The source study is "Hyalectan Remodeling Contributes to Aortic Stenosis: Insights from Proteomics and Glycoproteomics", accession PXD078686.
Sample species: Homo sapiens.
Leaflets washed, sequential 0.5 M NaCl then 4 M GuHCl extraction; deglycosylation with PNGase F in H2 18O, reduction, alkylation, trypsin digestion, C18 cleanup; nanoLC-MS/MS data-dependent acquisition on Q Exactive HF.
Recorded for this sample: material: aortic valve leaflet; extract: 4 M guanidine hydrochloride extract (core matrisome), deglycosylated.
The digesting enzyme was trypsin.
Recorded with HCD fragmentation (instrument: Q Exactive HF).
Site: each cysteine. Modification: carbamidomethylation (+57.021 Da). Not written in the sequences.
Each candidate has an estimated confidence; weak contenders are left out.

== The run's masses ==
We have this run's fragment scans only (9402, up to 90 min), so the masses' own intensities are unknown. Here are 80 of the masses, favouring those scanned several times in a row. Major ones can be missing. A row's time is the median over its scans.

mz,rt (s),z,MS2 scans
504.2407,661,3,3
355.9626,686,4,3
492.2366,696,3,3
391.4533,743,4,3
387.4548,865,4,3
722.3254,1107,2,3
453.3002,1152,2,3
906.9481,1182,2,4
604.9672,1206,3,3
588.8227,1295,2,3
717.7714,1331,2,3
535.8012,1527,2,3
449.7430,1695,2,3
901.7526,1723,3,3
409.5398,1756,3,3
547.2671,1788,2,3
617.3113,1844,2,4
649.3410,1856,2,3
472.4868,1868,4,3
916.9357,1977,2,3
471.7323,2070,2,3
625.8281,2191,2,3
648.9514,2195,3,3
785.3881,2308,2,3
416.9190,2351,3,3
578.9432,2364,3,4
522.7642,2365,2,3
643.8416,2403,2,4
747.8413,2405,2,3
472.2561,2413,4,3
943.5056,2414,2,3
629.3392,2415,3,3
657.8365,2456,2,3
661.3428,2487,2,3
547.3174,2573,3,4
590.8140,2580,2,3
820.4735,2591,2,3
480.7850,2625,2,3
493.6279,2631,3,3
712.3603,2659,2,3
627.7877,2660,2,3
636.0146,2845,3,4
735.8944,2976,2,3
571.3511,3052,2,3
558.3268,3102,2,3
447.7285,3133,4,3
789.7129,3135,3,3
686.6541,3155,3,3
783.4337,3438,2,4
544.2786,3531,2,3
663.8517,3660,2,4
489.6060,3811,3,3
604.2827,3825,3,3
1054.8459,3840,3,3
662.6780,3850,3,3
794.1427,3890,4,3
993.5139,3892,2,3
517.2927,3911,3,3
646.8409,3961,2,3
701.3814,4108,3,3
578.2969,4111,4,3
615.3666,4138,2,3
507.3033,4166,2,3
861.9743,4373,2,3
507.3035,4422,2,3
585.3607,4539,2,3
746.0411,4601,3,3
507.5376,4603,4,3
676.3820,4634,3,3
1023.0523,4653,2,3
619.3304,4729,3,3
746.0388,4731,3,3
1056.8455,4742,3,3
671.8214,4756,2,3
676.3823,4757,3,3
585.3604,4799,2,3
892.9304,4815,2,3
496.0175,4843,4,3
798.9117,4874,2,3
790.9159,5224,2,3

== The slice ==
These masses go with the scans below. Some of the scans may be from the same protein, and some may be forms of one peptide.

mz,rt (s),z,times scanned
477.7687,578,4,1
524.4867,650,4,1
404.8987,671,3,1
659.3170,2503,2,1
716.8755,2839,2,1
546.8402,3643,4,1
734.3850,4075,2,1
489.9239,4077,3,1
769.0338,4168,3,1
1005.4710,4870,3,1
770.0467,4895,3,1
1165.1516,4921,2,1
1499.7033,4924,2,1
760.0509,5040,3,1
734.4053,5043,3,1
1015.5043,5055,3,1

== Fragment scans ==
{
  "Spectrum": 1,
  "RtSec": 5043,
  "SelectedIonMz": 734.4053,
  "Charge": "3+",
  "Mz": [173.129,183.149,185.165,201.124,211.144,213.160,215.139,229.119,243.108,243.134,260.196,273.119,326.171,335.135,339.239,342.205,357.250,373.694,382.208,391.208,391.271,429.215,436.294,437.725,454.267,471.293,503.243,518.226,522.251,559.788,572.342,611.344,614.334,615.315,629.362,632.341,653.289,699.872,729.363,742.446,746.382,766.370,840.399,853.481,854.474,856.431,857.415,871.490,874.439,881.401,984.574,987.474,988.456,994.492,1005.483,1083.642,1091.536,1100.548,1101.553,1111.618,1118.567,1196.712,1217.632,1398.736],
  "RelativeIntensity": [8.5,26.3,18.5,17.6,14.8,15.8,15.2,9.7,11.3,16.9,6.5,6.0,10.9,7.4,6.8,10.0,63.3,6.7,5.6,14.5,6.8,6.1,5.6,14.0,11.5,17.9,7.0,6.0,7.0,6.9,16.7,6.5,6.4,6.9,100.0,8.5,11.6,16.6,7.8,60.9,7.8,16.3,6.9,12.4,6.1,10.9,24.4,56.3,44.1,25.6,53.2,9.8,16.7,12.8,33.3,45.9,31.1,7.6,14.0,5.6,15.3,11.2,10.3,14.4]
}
Labelled peaks: y_2 260.196, y_3 357.250, y_4 471.293, y_5 572.342, y_6 629.362, y_7 742.446, y_8 871.490, y_9 984.574, y_10 1083.642, b_2 201.124, b_6 632.341, b_7 746.382, b_8 874.439, b_9 1005.483, b_10 1118.567, b_11 1217.632, y_3-H2O 339.239, y_4-NH3 454.267, y_8-H2O 853.481, b_6-H2O 614.334, b_6-NH3 615.315, b_7-NH3 729.363, b_8-H2O 856.431, b_8-NH3 857.415, b_9-H2O 987.474, b_9-NH3 988.456, b_10-H2O 1100.548, a_2 173.129, int. PL-CO 183.149, int. IV-CO 185.165, int. PL 211.144, int. IV 213.160, int. IE-CO 215.139, int. NQ 243.108, int. IE 243.134, int. GTN 273.119, int. VIE 342.205
Peptide call: VTFNGLNQMIVIELGTNPLK (99%)
Protein: Decorin (DCN, P07585)

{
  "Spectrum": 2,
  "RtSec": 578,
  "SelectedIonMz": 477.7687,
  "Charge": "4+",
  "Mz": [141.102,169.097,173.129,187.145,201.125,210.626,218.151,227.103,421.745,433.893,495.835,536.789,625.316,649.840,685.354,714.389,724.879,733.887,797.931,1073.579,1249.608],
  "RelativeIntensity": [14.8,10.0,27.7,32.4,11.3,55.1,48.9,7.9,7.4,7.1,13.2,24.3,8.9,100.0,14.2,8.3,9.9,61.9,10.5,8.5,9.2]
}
Labelled peaks: y_2 218.151, y_6 714.389, y_7(2+) 421.745, y_9(2+) 536.789, y_11(2+) 649.840, y_12(2+) 685.354, y_13(2+) 733.887, y_14(2+) 797.931, b_2 201.125, y_13-H2O(2+) 724.879, a_2 173.129, int. PA-CO 141.102, int. PA 169.097, int. PE 227.103
Peptide call: VTIKPAPETEKRPQDAK (99%)
Protein: Complement C3 (C3, P01024)

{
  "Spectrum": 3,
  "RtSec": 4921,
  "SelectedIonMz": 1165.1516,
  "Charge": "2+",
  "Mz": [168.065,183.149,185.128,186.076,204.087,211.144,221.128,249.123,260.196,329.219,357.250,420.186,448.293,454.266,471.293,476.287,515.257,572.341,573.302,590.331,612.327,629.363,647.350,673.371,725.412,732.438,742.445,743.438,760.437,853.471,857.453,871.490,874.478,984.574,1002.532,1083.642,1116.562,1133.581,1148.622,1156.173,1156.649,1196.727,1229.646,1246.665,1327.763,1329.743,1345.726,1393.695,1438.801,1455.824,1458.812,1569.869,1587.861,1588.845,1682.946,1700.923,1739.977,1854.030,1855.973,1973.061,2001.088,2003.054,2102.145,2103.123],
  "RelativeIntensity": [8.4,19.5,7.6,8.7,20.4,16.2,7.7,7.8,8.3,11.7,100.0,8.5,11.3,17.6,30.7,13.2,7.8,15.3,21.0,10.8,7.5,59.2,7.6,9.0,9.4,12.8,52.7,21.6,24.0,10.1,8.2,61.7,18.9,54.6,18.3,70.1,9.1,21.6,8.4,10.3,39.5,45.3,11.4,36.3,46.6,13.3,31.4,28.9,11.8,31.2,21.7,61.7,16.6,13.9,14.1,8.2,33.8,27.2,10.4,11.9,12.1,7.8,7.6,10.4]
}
Relative to scan 1, this peptide measures about 128.09 Da heavier. Recurring here: scan 1's y_3, y_4, y_5, y_6, y_7, y_8, y_9 and y_10. Shifted by that mass: that scan's b_2 to 329.219 (b_3 here), b_6 to 760.437 (b_7 here), b_7 to 874.478 (b_8 here), b_8 to 1002.532 (b_9 here), b_9 to 1133.581 (b_10 here).
Labelled peaks: y_2 260.196, y_3 357.250, y_4 471.293, y_5 572.341, y_6 629.363, y_7 742.445, y_8 871.490, y_9 984.574, y_10 1083.642, y_11 1196.727, y_12 1327.763, y_13 1455.824, y_14 1569.869, y_15 1682.946, y_16 1739.977, y_17 1854.030, y_18 2001.088, y_19 2102.145, b_3 329.219, b_4 476.287, b_5 590.331, b_6 647.350, b_7 760.437, b_8 874.478, b_9 1002.532, b_10 1133.581, b_11 1246.665, b_12 1345.726, b_12(2+) 673.371, b_13 1458.812, b_14 1587.861, b_18 1973.061, y_4-NH3 454.266, y_8-H2O 853.471, y_13-NH3 1438.801, b_2-NH3 211.144, b_5-NH3 573.302, b_8-NH3 857.453, b_10-NH3 1116.562, b_11-NH3 1229.646, a_4 448.293, a_7 732.438, p-NH3(2+) 1156.649, int. TF-CO 221.128, int. TF 249.123, int. TFNG 420.186
Peptide call: KVTFNGLNQMIVIELGTNPLK (99%)
Protein: Decorin (DCN, P07585)

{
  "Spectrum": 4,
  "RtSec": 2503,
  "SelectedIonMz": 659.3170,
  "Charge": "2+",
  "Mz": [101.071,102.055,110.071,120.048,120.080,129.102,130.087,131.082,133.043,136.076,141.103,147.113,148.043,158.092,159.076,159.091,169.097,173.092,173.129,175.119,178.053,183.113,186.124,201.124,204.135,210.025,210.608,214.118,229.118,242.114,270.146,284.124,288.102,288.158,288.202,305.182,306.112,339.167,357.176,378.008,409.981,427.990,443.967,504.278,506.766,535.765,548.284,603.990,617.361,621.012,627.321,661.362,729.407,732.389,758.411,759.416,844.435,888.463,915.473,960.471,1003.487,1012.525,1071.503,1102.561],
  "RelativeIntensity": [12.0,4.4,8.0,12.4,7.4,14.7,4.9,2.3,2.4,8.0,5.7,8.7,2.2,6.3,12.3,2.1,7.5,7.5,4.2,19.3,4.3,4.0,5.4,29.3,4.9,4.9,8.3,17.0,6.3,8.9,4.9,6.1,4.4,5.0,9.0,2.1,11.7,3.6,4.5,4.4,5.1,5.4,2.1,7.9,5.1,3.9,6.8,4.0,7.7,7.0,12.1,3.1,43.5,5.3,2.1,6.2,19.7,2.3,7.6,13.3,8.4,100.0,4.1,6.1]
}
Labelled peaks: y_1 175.119, y_2 288.202, y_6 729.407, y_7 844.435, y_8 915.473, y_9 1012.525, y_9(2+) 506.766, b_2 159.076, b_3 306.112, y_1-NH3 158.092, b_3-CH4SO 242.114, b_3-H2O 288.102, b_4-CH4SO 339.167, a_2 131.082, p-CH4SO(2+) 627.321, int. PA-CO 141.103, int. PA 169.097, int. PAD 284.124, Imm-C(cam) 133.043
Peptide call: SAM(ox)PADAPLCLR (99%)
Protein: Fibromodulin (FMOD, Q06828)

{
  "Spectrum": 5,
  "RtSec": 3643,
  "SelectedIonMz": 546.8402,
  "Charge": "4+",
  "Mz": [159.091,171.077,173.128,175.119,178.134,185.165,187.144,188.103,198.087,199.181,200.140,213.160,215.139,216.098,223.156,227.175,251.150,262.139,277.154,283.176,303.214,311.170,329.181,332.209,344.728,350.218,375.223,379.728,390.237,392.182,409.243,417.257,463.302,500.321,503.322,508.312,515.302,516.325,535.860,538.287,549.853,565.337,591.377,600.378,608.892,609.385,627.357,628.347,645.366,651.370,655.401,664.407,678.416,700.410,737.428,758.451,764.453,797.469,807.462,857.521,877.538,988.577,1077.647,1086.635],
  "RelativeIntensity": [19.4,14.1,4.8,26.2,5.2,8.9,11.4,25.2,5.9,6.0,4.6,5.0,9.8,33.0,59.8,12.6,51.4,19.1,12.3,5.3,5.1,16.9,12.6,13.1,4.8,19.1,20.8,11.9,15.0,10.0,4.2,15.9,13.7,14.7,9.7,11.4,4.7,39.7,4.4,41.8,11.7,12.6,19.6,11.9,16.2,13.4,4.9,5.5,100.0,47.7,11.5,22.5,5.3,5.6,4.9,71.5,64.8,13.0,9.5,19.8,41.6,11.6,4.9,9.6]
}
Labelled peaks: y_1 175.119, y_2 303.214, y_3 417.257, y_4 516.325, y_5 645.366, y_6 758.451, y_6(2+) 379.728, y_7 857.521, y_9 1086.635, y_12(2+) 700.410, y_14(2+) 797.469, b_2 251.150, b_3 350.218, b_4 463.302, b_6(2+) 344.728, b_9(2+) 500.321, b_10(2+) 549.853, b_11(2+) 600.378, b_12(2+) 664.407, y_5-H2O 627.357, b_3-H2O 332.209, b_11-H2O(2+) 591.377, b_12-H2O(2+) 655.401, a_2 223.156, int. IV-CO 185.165, int. TI-CO 187.144, int. IV 213.160, int. TI 215.139, int. PPTI 409.243, int. PPTIV 508.312
Peptide call: HIVLKPPTIVTQVIEVNKR (90%)
Protein: Collagen alpha-3(VI) chain (COL6A3, P12111)
Probably mixed in: NTLIIYLDK/2 at m/z 546.82, with b_2 216.098, y_2 262.139, b_3 329.181, y_3 375.223, y_4 538.287, y_5 651.370, y_6 764.453, y_7 877.538

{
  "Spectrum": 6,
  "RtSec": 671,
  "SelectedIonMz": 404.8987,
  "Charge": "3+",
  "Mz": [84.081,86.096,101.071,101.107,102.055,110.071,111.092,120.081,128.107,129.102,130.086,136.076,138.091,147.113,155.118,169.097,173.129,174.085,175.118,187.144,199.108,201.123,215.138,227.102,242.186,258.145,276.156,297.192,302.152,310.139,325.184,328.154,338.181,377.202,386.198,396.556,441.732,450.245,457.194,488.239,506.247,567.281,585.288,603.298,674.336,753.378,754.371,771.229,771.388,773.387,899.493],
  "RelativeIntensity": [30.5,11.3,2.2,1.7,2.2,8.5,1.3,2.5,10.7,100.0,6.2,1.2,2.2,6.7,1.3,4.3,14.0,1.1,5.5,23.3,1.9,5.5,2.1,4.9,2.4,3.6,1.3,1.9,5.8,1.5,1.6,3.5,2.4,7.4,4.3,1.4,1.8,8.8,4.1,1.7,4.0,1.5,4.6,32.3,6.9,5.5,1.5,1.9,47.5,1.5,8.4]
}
Compared with scan 2, this peptide measures about 695.37 Da lighter. Shared peaks include that scan's b_2. Moved by the same mass, divided by the ion's charge: scan 2's y_11(2+) to 302.152 (y_5(2+) here), y_13(2+) to 386.198 (y_7(2+) here), y_14(2+) to 450.245 (y_8(2+) here).
Labelled peaks: y_1 147.113, y_2 276.156, y_3 377.202, y_4 506.247, y_5 603.298, y_5(2+) 302.152, y_6 674.336, y_7 771.388, y_7(2+) 386.198, y_8(2+) 450.245, b_2 201.123, y_1-H2O 129.102, y_1-NH3 130.086, y_2-H2O 258.145, y_4-H2O 488.239, y_5-H2O 585.288, y_7-H2O 753.378, y_8-NH3(2+) 441.732, a_2 173.129, int. PA 169.097, int. TI-CO 187.144, int. PE-CO 199.108, int. TI 215.138, int. PE 227.102, int. IK 242.186, int. KPA 297.192, int. PETE 457.194, Imm-K-NH3 84.081, Imm-L/I 86.096, Imm-K 101.107, Imm-E 102.055
Peptide call: VTIKPAPETEK (99%)
Protein: Complement C3 (C3, P01024)

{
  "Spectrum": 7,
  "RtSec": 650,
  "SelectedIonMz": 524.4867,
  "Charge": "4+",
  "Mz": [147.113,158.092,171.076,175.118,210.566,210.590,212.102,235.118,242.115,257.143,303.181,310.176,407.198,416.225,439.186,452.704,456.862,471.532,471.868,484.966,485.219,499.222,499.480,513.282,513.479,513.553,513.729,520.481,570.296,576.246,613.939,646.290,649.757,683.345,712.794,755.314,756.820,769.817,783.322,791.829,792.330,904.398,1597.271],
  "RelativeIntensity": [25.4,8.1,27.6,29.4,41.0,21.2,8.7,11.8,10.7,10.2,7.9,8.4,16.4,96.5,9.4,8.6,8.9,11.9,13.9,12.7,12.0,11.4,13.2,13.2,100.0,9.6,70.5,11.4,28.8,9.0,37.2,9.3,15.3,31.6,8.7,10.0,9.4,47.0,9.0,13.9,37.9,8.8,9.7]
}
Labelled peaks: none made
Peptide call: unidentified

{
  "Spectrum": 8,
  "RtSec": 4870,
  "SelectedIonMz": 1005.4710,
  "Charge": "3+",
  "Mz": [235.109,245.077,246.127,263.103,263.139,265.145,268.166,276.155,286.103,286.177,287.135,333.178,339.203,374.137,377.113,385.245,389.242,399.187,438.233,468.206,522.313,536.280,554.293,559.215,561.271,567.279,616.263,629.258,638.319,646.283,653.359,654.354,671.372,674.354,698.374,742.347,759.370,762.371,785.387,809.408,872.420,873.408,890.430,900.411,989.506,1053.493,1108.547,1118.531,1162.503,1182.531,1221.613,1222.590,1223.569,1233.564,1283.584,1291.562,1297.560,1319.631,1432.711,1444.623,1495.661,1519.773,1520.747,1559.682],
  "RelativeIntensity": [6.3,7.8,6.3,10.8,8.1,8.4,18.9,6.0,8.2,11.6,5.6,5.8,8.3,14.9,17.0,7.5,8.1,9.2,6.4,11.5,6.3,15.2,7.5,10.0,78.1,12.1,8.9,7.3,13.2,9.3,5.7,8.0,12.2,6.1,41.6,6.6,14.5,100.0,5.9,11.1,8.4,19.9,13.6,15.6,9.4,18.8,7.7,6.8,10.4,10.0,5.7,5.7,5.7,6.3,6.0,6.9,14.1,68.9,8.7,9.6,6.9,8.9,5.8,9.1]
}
Labelled peaks: y_2 276.155, y_3 389.242, y_4 536.280, y_6 762.371, y_7 890.430, y_8 1053.493, y_9 1182.531, y_10 1297.560, y_11 1444.623, b_3 286.177, b_4 385.245, b_7 671.372, y_6-CH4SO 698.374, y_7-H2O 872.420, y_7-NH3 873.408, y_9-CH4SO 1118.531, y_10-CH4SO 1233.564, y_12-CH4SO 1495.661, b_3-H2O 268.166, b_7-H2O 653.359, int. ANT 287.135, int. PEM(ox) 374.137, int. PSGPV 438.233, int. PSGPVE 567.279, int. PEM(ox)LE 616.263
Peptide call: VSVVANTPSGPVEAFDFDEYQPEM(ox)LEK (99%)
Protein: Collagen alpha-3(VI) chain (COL6A3, P12111)

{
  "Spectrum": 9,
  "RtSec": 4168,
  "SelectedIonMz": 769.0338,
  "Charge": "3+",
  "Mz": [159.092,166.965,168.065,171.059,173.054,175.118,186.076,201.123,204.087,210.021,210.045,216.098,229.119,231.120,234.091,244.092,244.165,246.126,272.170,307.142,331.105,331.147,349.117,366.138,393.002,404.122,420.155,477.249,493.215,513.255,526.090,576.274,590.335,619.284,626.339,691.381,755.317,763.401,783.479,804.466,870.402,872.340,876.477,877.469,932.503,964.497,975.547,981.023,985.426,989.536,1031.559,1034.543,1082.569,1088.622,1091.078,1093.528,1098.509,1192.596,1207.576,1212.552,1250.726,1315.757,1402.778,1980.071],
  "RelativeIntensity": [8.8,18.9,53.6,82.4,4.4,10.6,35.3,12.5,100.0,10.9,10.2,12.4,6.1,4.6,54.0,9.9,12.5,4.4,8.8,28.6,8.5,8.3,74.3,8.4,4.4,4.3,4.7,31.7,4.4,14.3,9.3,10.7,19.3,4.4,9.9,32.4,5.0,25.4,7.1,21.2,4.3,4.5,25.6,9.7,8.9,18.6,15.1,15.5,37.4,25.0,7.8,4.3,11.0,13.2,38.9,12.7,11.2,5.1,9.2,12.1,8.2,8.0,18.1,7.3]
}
Labelled peaks: y_2 307.142, y_4 477.249, y_5 590.335, y_6 691.381, y_7 804.466, y_8 964.497, y_9 1093.528, y_10 1207.576, b_2 229.119, a_2 201.123
Peptide call: LN(deam)LTHCQDINECLTLGLCK at M+2 (90%)
Protein: Latent-transforming growth factor beta-binding protein 2 (LTBP2, Q14767)

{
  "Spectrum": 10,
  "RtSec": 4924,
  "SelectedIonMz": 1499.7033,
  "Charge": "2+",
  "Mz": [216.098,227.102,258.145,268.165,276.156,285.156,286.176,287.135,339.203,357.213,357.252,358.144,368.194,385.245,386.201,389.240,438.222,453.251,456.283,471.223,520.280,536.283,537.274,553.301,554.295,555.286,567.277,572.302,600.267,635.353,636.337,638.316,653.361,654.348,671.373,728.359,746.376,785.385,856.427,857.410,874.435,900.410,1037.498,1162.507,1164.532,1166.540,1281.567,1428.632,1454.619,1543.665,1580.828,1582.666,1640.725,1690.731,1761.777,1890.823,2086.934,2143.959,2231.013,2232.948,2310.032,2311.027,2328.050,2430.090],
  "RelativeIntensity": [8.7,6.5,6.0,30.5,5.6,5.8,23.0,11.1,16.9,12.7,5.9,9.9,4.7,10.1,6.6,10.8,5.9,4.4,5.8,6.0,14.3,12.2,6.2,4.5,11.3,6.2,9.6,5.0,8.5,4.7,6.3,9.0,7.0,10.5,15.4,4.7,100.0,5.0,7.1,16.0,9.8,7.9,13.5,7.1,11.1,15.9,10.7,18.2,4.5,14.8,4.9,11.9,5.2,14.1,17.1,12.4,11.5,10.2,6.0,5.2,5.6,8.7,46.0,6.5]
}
Compared with scan 8, this peptide measures about 16.00 Da lighter. Shared peaks include that scan's b_3, b_4, b_7, y_2 and y_3. Moved by the same mass: scan 8's y_4 to 520.280, y_6 to 746.376, y_7 to 874.435, y_8 to 1037.498, y_9 to 1166.540.
Labelled peaks: y_2 276.156, y_3 389.240, y_4 520.280, y_6 746.376, y_7 874.435, y_8 1037.498, y_9 1166.540, y_10 1281.567, y_11 1428.632, y_12 1543.665, y_13 1690.731, y_14 1761.777, y_15 1890.823, y_17 2086.934, y_18 2143.959, y_20 2328.050, y_20(2+) 1164.532, b_3 286.176, b_4 385.245, b_5 456.283, b_7 671.373, y_2-H2O 258.145, y_6-H2O 728.359, y_7-H2O 856.427, y_7-NH3 857.410, y_20-H2O 2310.032, y_20-NH3 2311.027, b_3-H2O 268.165, b_6-NH3 553.301, b_7-H2O 653.361, b_7-NH3 654.348, a_4 357.252, int. NT 216.098, int. PE 227.102, int. VAN 285.156, int. ANT 287.135, int. SVVA 357.213, int. PEM 358.144, int. VANT 386.201, int. PSGPVE 567.277, int. PEMLE 600.267
Peptide call: VSVVANTPSGPVEAFDFDEYQPEMLEK (99%)
Protein: Collagen alpha-3(VI) chain (COL6A3, P12111)

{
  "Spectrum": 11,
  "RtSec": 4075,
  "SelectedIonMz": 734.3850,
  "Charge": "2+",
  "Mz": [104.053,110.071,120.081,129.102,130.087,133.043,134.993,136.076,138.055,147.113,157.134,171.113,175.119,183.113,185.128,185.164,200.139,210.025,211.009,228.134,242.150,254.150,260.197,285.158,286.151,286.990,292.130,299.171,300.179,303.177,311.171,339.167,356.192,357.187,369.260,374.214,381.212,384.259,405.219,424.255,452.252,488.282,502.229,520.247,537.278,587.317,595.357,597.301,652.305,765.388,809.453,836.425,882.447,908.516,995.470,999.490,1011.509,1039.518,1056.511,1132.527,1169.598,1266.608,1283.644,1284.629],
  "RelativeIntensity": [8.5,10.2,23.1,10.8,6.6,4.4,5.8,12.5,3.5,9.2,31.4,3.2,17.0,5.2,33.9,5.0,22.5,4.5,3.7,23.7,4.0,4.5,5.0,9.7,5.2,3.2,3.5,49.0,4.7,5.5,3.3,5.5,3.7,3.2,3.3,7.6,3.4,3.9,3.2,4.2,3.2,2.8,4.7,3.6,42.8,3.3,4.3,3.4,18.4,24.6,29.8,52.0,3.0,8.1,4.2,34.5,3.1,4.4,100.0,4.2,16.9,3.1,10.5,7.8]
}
Labelled peaks: y_1 175.119, y_2 303.177, y_3 374.214, y_4 537.278, y_5 652.305, y_6 765.388, y_7 836.425, y_8 999.490, y_9 1056.511, y_10 1169.598, y_11 1283.644, b_2 185.128, b_3 299.171, y_2-NH3 286.151, y_3-NH3 357.187, y_4-NH3 520.247, y_11-NH3 1266.608, b_5-NH3 452.252, a_2 157.134, int. LG 171.113, int. LN-CO 200.139, int. LN 228.134, int. NLG 285.158, int. GYA 292.130, Imm-Y 136.076
Peptide call: ALNLGYALDYAQR (99%)
Protein: Collagen alpha-3(VI) chain (COL6A3, P12111)

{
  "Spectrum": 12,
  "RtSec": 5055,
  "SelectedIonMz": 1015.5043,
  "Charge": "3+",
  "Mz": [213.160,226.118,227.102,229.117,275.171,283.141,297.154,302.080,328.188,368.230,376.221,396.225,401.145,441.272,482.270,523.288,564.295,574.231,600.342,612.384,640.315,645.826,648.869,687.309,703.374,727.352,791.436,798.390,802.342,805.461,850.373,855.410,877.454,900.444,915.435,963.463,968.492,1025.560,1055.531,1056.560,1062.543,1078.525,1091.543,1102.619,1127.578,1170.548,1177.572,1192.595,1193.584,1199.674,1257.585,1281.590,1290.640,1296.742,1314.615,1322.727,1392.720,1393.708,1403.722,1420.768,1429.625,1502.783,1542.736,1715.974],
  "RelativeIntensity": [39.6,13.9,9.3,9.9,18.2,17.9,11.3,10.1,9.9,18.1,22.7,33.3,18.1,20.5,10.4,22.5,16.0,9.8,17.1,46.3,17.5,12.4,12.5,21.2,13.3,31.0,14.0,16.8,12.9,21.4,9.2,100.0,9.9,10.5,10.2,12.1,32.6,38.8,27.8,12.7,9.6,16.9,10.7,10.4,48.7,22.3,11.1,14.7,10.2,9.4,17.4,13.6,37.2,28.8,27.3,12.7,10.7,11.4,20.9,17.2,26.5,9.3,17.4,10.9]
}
Labelled peaks: y_3 275.171, y_4 376.221, y_5 523.288, b_2 213.160, b_4 441.272, b_9 900.444, b_11 1127.578, b_12 1290.640, b_13 1403.722, b_14 1502.783, int. VLD 328.188, int. PSGSMN 574.231
Peptide call: IVLDPSGSMNIYLVLDGSDSIGASN(deam)FTGAK at M+2 (75%) / IVLDPSGSMNIYLVLDGSDSIGASNFTGAK at M+3 (15%)
Either deamidation, or the instrument picked a heavier isotope.
Protein: Complement factor B (CFB, P00751)

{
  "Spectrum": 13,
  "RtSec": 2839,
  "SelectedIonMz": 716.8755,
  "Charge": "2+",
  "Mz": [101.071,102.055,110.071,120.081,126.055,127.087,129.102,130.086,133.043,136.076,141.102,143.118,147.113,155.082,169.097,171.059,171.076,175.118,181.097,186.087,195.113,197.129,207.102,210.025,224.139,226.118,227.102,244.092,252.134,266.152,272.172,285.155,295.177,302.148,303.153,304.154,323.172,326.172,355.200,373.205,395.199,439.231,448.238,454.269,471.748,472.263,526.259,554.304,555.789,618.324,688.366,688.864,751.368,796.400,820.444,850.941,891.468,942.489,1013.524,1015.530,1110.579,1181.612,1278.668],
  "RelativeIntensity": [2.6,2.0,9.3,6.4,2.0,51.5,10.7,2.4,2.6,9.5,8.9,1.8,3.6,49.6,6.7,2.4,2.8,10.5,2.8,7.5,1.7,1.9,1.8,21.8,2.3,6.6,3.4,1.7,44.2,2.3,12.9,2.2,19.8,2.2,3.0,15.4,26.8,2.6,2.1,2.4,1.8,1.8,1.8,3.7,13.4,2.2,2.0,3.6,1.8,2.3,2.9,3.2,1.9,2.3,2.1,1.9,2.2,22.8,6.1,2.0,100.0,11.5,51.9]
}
Labelled peaks: y_1 175.118, y_8 942.489, y_8(2+) 471.748, y_9 1013.524, y_10 1110.579, y_10(2+) 555.789, y_11 1181.612, y_12 1278.668, y_13(2+) 688.366, b_2 155.082, b_3 252.134, b_4 323.172, a_2 127.087, a_3 224.139, a_4 295.177, int. PA-CO 141.102, int. PA 169.097, int. PP 195.113, int. PE 227.102, int. PPA 266.152, int. PEV 326.172, Imm-E 102.055, y_13(2+) 13C 688.864
Peptide call: GPPAPAPEVEELAR (99%)
Protein: Nestin (NES, P48681)

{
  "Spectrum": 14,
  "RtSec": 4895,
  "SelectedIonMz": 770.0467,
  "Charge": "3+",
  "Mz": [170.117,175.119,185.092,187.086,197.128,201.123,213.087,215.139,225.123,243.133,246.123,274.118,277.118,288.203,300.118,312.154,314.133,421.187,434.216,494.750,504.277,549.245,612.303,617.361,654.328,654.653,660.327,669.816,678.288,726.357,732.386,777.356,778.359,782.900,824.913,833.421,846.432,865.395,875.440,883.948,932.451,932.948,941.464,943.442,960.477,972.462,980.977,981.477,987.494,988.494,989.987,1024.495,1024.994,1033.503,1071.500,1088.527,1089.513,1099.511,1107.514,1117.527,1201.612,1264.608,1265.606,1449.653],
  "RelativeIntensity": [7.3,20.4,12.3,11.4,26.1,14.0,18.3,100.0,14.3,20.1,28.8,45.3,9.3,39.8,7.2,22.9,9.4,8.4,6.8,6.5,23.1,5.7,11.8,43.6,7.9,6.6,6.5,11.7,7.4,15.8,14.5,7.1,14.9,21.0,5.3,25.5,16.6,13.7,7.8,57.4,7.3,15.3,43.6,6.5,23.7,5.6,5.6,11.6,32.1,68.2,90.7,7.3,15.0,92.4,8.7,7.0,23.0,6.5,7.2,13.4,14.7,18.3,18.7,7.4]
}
Labelled peaks: y_1 175.119, y_2 288.203, y_9 987.494, y_10 1088.527, b_2 274.118, y_10-NH3 1071.500, a_2 246.123
Peptide call: WSDLSKNFLETDNEGNGILR (80%) / WSDLSKNFELTDNEGNGILR (5%)
These differ by one swap of neighbours.
Protein: EF-hand calcium-binding domain-containing protein 6 (EFCAB6, Q5THR3), if the peptide is right
Probably mixed in: SWFEPLVEDMQR/2 at m/z 768.86, with b_3 421.187, y_3 434.216, y_4 549.245, y_5 678.288, y_6 777.356

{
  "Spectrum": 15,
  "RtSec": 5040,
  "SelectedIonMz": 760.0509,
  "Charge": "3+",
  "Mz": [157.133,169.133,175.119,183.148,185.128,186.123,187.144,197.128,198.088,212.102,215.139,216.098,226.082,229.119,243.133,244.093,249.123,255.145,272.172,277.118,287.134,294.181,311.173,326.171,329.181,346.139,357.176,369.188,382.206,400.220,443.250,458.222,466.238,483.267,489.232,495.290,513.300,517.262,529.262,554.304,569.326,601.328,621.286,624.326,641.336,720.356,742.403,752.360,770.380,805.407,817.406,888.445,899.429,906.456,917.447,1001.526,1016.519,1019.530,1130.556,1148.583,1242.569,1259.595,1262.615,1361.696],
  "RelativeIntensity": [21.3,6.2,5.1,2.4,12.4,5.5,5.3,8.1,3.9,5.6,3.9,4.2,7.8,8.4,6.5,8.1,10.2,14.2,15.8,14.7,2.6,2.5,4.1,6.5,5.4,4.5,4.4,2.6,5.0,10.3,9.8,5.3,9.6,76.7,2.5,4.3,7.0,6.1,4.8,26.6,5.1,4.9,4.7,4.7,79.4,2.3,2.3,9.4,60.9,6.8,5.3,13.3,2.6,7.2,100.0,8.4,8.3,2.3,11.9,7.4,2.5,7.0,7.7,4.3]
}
Labelled peaks: y_1 175.119, y_2 272.172, y_4 483.267, y_5 554.304, y_6 641.336, y_7 770.380, y_8 917.447, y_9 1016.519, y_10 1130.556, y_11 1259.595, b_2 185.128, b_4 329.181, b_5 400.220, b_6 513.300, b_8 805.407, b_9 906.456, b_10 1019.530, b_11 1148.583, b_12 1262.615, b_13 1361.696, y_2-NH3 255.145, y_3-NH3 369.188, y_4-NH3 466.238, y_7-H2O 752.360, y_8-H2O 899.429, y_11-NH3 1242.569, b_4-H2O 311.173, b_5-H2O 382.206, b_6-H2O 495.290, b_9-H2O 888.445, b_10-H2O 1001.526, a_2 157.133, int. TI-CO 187.144, int. TI-H2O 197.128, int. GSA-H2O 198.088, int. PN 212.102, int. TI 215.139, int. GSA 216.098, int. EN-H2O 226.082, int. IE 243.133, int. EN 244.093, int. FE-CO 249.123, int. FE 277.118, int. IEN 357.176, int. TIEN 458.222
Peptide call: ALGSAIEYTIENVFESAPNPR (99%)
Protein: Collagen alpha-3(VI) chain (COL6A3, P12111)

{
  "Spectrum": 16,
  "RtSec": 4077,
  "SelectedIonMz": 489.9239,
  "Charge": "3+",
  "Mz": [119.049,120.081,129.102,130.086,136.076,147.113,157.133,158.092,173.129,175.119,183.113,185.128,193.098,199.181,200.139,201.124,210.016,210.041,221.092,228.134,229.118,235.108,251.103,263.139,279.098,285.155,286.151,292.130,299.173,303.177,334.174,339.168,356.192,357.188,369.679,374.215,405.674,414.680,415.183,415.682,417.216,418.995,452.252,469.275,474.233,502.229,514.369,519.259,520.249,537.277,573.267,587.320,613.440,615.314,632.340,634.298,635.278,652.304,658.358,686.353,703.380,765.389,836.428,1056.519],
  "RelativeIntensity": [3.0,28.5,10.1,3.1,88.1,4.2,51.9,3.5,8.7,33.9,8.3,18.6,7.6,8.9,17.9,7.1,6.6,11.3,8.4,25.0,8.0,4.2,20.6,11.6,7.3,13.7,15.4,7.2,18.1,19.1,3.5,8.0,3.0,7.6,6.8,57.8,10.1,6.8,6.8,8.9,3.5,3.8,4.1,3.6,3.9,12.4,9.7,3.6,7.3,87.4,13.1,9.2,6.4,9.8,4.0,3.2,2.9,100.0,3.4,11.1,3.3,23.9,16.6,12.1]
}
Same neutral mass as scan 11, in a different charge state and at about the same time. Recurring here: scan 11's y_1, y_2, y_3, y_4, y_5, y_6, y_7 and y_9.
Labelled peaks: y_1 175.119, y_2 303.177, y_3 374.215, y_4 537.277, y_5 652.304, y_6 765.389, y_7 836.428, y_9 1056.519, b_2 185.128, b_3 299.173, b_5 469.275, b_6 632.340, b_7 703.380, y_1-NH3 158.092, y_2-NH3 286.151, y_3-NH3 357.188, y_4-NH3 520.249, y_5-H2O 634.298, y_5-NH3 635.278, b_5-NH3 452.252, b_6-NH3 615.314, b_7-NH3 686.353, a_2 157.133, int. GY-CO 193.098, int. LN-CO 200.139, int. LD-CO 201.124, int. GY 221.092, int. LN 228.134, int. LD 229.118, int. YA 235.108, int. DY-CO 251.103, int. DY 279.098, int. NLG 285.155, int. GYA 292.130, int. LGY 334.174, Imm-Y 136.076
Peptide call: ALNLGYALDYAQR (99%)
Protein: Collagen alpha-3(VI) chain (COL6A3, P12111)

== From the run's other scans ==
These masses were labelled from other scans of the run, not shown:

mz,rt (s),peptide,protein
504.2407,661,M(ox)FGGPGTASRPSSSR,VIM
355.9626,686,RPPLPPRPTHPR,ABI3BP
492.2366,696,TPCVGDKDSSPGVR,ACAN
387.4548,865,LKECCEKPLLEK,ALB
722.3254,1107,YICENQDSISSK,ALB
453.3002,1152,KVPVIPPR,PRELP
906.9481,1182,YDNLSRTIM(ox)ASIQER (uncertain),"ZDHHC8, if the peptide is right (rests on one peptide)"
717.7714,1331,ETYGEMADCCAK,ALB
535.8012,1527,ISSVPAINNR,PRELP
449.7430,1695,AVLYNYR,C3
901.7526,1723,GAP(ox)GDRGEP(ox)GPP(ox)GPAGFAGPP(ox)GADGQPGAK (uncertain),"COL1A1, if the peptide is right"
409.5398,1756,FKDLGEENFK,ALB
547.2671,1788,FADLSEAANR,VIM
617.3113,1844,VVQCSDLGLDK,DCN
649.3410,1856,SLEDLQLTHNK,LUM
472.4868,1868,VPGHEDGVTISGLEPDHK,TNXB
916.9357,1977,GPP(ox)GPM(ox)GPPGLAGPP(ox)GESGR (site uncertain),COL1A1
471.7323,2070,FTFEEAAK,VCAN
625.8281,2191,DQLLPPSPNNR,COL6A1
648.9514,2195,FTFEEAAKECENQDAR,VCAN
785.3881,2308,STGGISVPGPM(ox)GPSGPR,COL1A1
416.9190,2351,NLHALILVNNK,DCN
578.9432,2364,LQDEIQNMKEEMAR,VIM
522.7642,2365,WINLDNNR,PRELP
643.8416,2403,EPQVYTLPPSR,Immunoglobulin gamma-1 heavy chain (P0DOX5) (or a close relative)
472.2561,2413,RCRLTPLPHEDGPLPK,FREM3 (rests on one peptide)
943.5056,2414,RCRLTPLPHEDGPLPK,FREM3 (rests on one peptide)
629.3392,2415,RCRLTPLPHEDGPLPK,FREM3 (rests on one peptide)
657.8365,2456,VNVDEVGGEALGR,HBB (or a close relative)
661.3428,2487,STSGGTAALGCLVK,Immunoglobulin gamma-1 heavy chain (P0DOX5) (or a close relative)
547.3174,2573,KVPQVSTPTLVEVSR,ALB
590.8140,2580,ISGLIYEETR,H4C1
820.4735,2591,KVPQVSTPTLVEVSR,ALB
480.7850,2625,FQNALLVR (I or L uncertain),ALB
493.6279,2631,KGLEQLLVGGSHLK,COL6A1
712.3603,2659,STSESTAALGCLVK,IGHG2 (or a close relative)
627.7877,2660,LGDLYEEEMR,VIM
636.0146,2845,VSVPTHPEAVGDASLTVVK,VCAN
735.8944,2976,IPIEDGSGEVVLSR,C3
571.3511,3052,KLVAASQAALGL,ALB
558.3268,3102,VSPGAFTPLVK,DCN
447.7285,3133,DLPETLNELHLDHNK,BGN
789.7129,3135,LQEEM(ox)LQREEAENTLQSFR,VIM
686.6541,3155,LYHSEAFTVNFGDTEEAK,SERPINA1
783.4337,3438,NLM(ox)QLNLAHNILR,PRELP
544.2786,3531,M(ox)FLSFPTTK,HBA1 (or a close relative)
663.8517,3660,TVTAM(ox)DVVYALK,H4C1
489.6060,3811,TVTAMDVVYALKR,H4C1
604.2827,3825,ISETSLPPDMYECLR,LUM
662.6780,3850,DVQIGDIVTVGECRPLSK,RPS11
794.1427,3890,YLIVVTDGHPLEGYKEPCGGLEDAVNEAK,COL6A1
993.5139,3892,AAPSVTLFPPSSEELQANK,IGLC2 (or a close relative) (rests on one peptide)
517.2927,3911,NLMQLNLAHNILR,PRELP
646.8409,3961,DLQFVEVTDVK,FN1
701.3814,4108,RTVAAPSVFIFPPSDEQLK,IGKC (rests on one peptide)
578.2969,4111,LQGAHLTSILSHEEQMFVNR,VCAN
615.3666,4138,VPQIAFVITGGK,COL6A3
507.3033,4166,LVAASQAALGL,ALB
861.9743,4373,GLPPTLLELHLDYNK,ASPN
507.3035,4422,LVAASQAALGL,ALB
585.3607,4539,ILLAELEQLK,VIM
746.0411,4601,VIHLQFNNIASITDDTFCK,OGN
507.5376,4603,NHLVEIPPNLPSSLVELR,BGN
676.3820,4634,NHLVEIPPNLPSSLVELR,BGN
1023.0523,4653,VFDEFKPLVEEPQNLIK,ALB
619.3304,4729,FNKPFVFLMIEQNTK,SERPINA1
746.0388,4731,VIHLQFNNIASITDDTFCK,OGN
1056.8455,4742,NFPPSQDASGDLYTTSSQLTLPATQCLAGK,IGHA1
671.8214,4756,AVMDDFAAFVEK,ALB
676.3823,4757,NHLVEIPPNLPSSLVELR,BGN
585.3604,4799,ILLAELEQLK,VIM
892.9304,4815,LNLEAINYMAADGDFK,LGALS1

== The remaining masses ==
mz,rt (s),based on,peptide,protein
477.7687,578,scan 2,VTIKPAPETEKRPQDAK,C3
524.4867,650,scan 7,not assigned,-
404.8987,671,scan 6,VTIKPAPETEK,C3
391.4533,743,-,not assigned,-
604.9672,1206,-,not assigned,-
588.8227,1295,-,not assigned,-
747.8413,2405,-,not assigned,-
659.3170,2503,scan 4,SAM(ox)PADAPLCLR,FMOD
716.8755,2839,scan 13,GPPAPAPEVEELAR,NES
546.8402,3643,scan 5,HIVLKPPTIVTQVIEVNKR,COL6A3
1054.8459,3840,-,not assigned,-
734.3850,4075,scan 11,ALNLGYALDYAQR,COL6A3
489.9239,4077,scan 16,ALNLGYALDYAQR,COL6A3
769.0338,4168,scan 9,LN(deam)LTHCQDINECLTLGLCK at M+2,LTBP2
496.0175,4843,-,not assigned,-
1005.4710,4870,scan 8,VSVVANTPSGPVEAFDFDEYQPEM(ox)LEK,COL6A3
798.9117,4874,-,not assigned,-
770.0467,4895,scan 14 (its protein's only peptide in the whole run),WSDLSKNFLETDNEGNGILR (uncertain),"EFCAB6, if the peptide is right (rests on one peptide)"
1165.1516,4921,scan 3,KVTFNGLNQMIVIELGTNPLK,DCN
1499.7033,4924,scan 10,VSVVANTPSGPVEAFDFDEYQPEMLEK,COL6A3
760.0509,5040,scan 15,ALGSAIEYTIENVFESAPNPR,COL6A3
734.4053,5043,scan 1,VTFNGLNQMIVIELGTNPLK,DCN
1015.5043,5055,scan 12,IVLDPSGSMNIYLVLDGSDSIGASN(deam)FTGAK at M+2 (uncertain),CFB
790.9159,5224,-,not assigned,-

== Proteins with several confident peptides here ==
- Scans 1 and 3: 2 peptides of Decorin (DCN, P07585). These scans cover residues 167-187 of its 359 residues.
- Scans 2 and 6: 2 peptides of Complement C3 (C3, P01024). These scans cover residues 1365-1381 of its 1663 residues.
- Scans 5, 8, 10, 11, 15 and 16: 4 peptides of Collagen alpha-3(VI) chain (COL6A3, P12111). These scans cover residues 426-444, 913-925, 1887-1913 and 2714-2734 of its 3177 residues.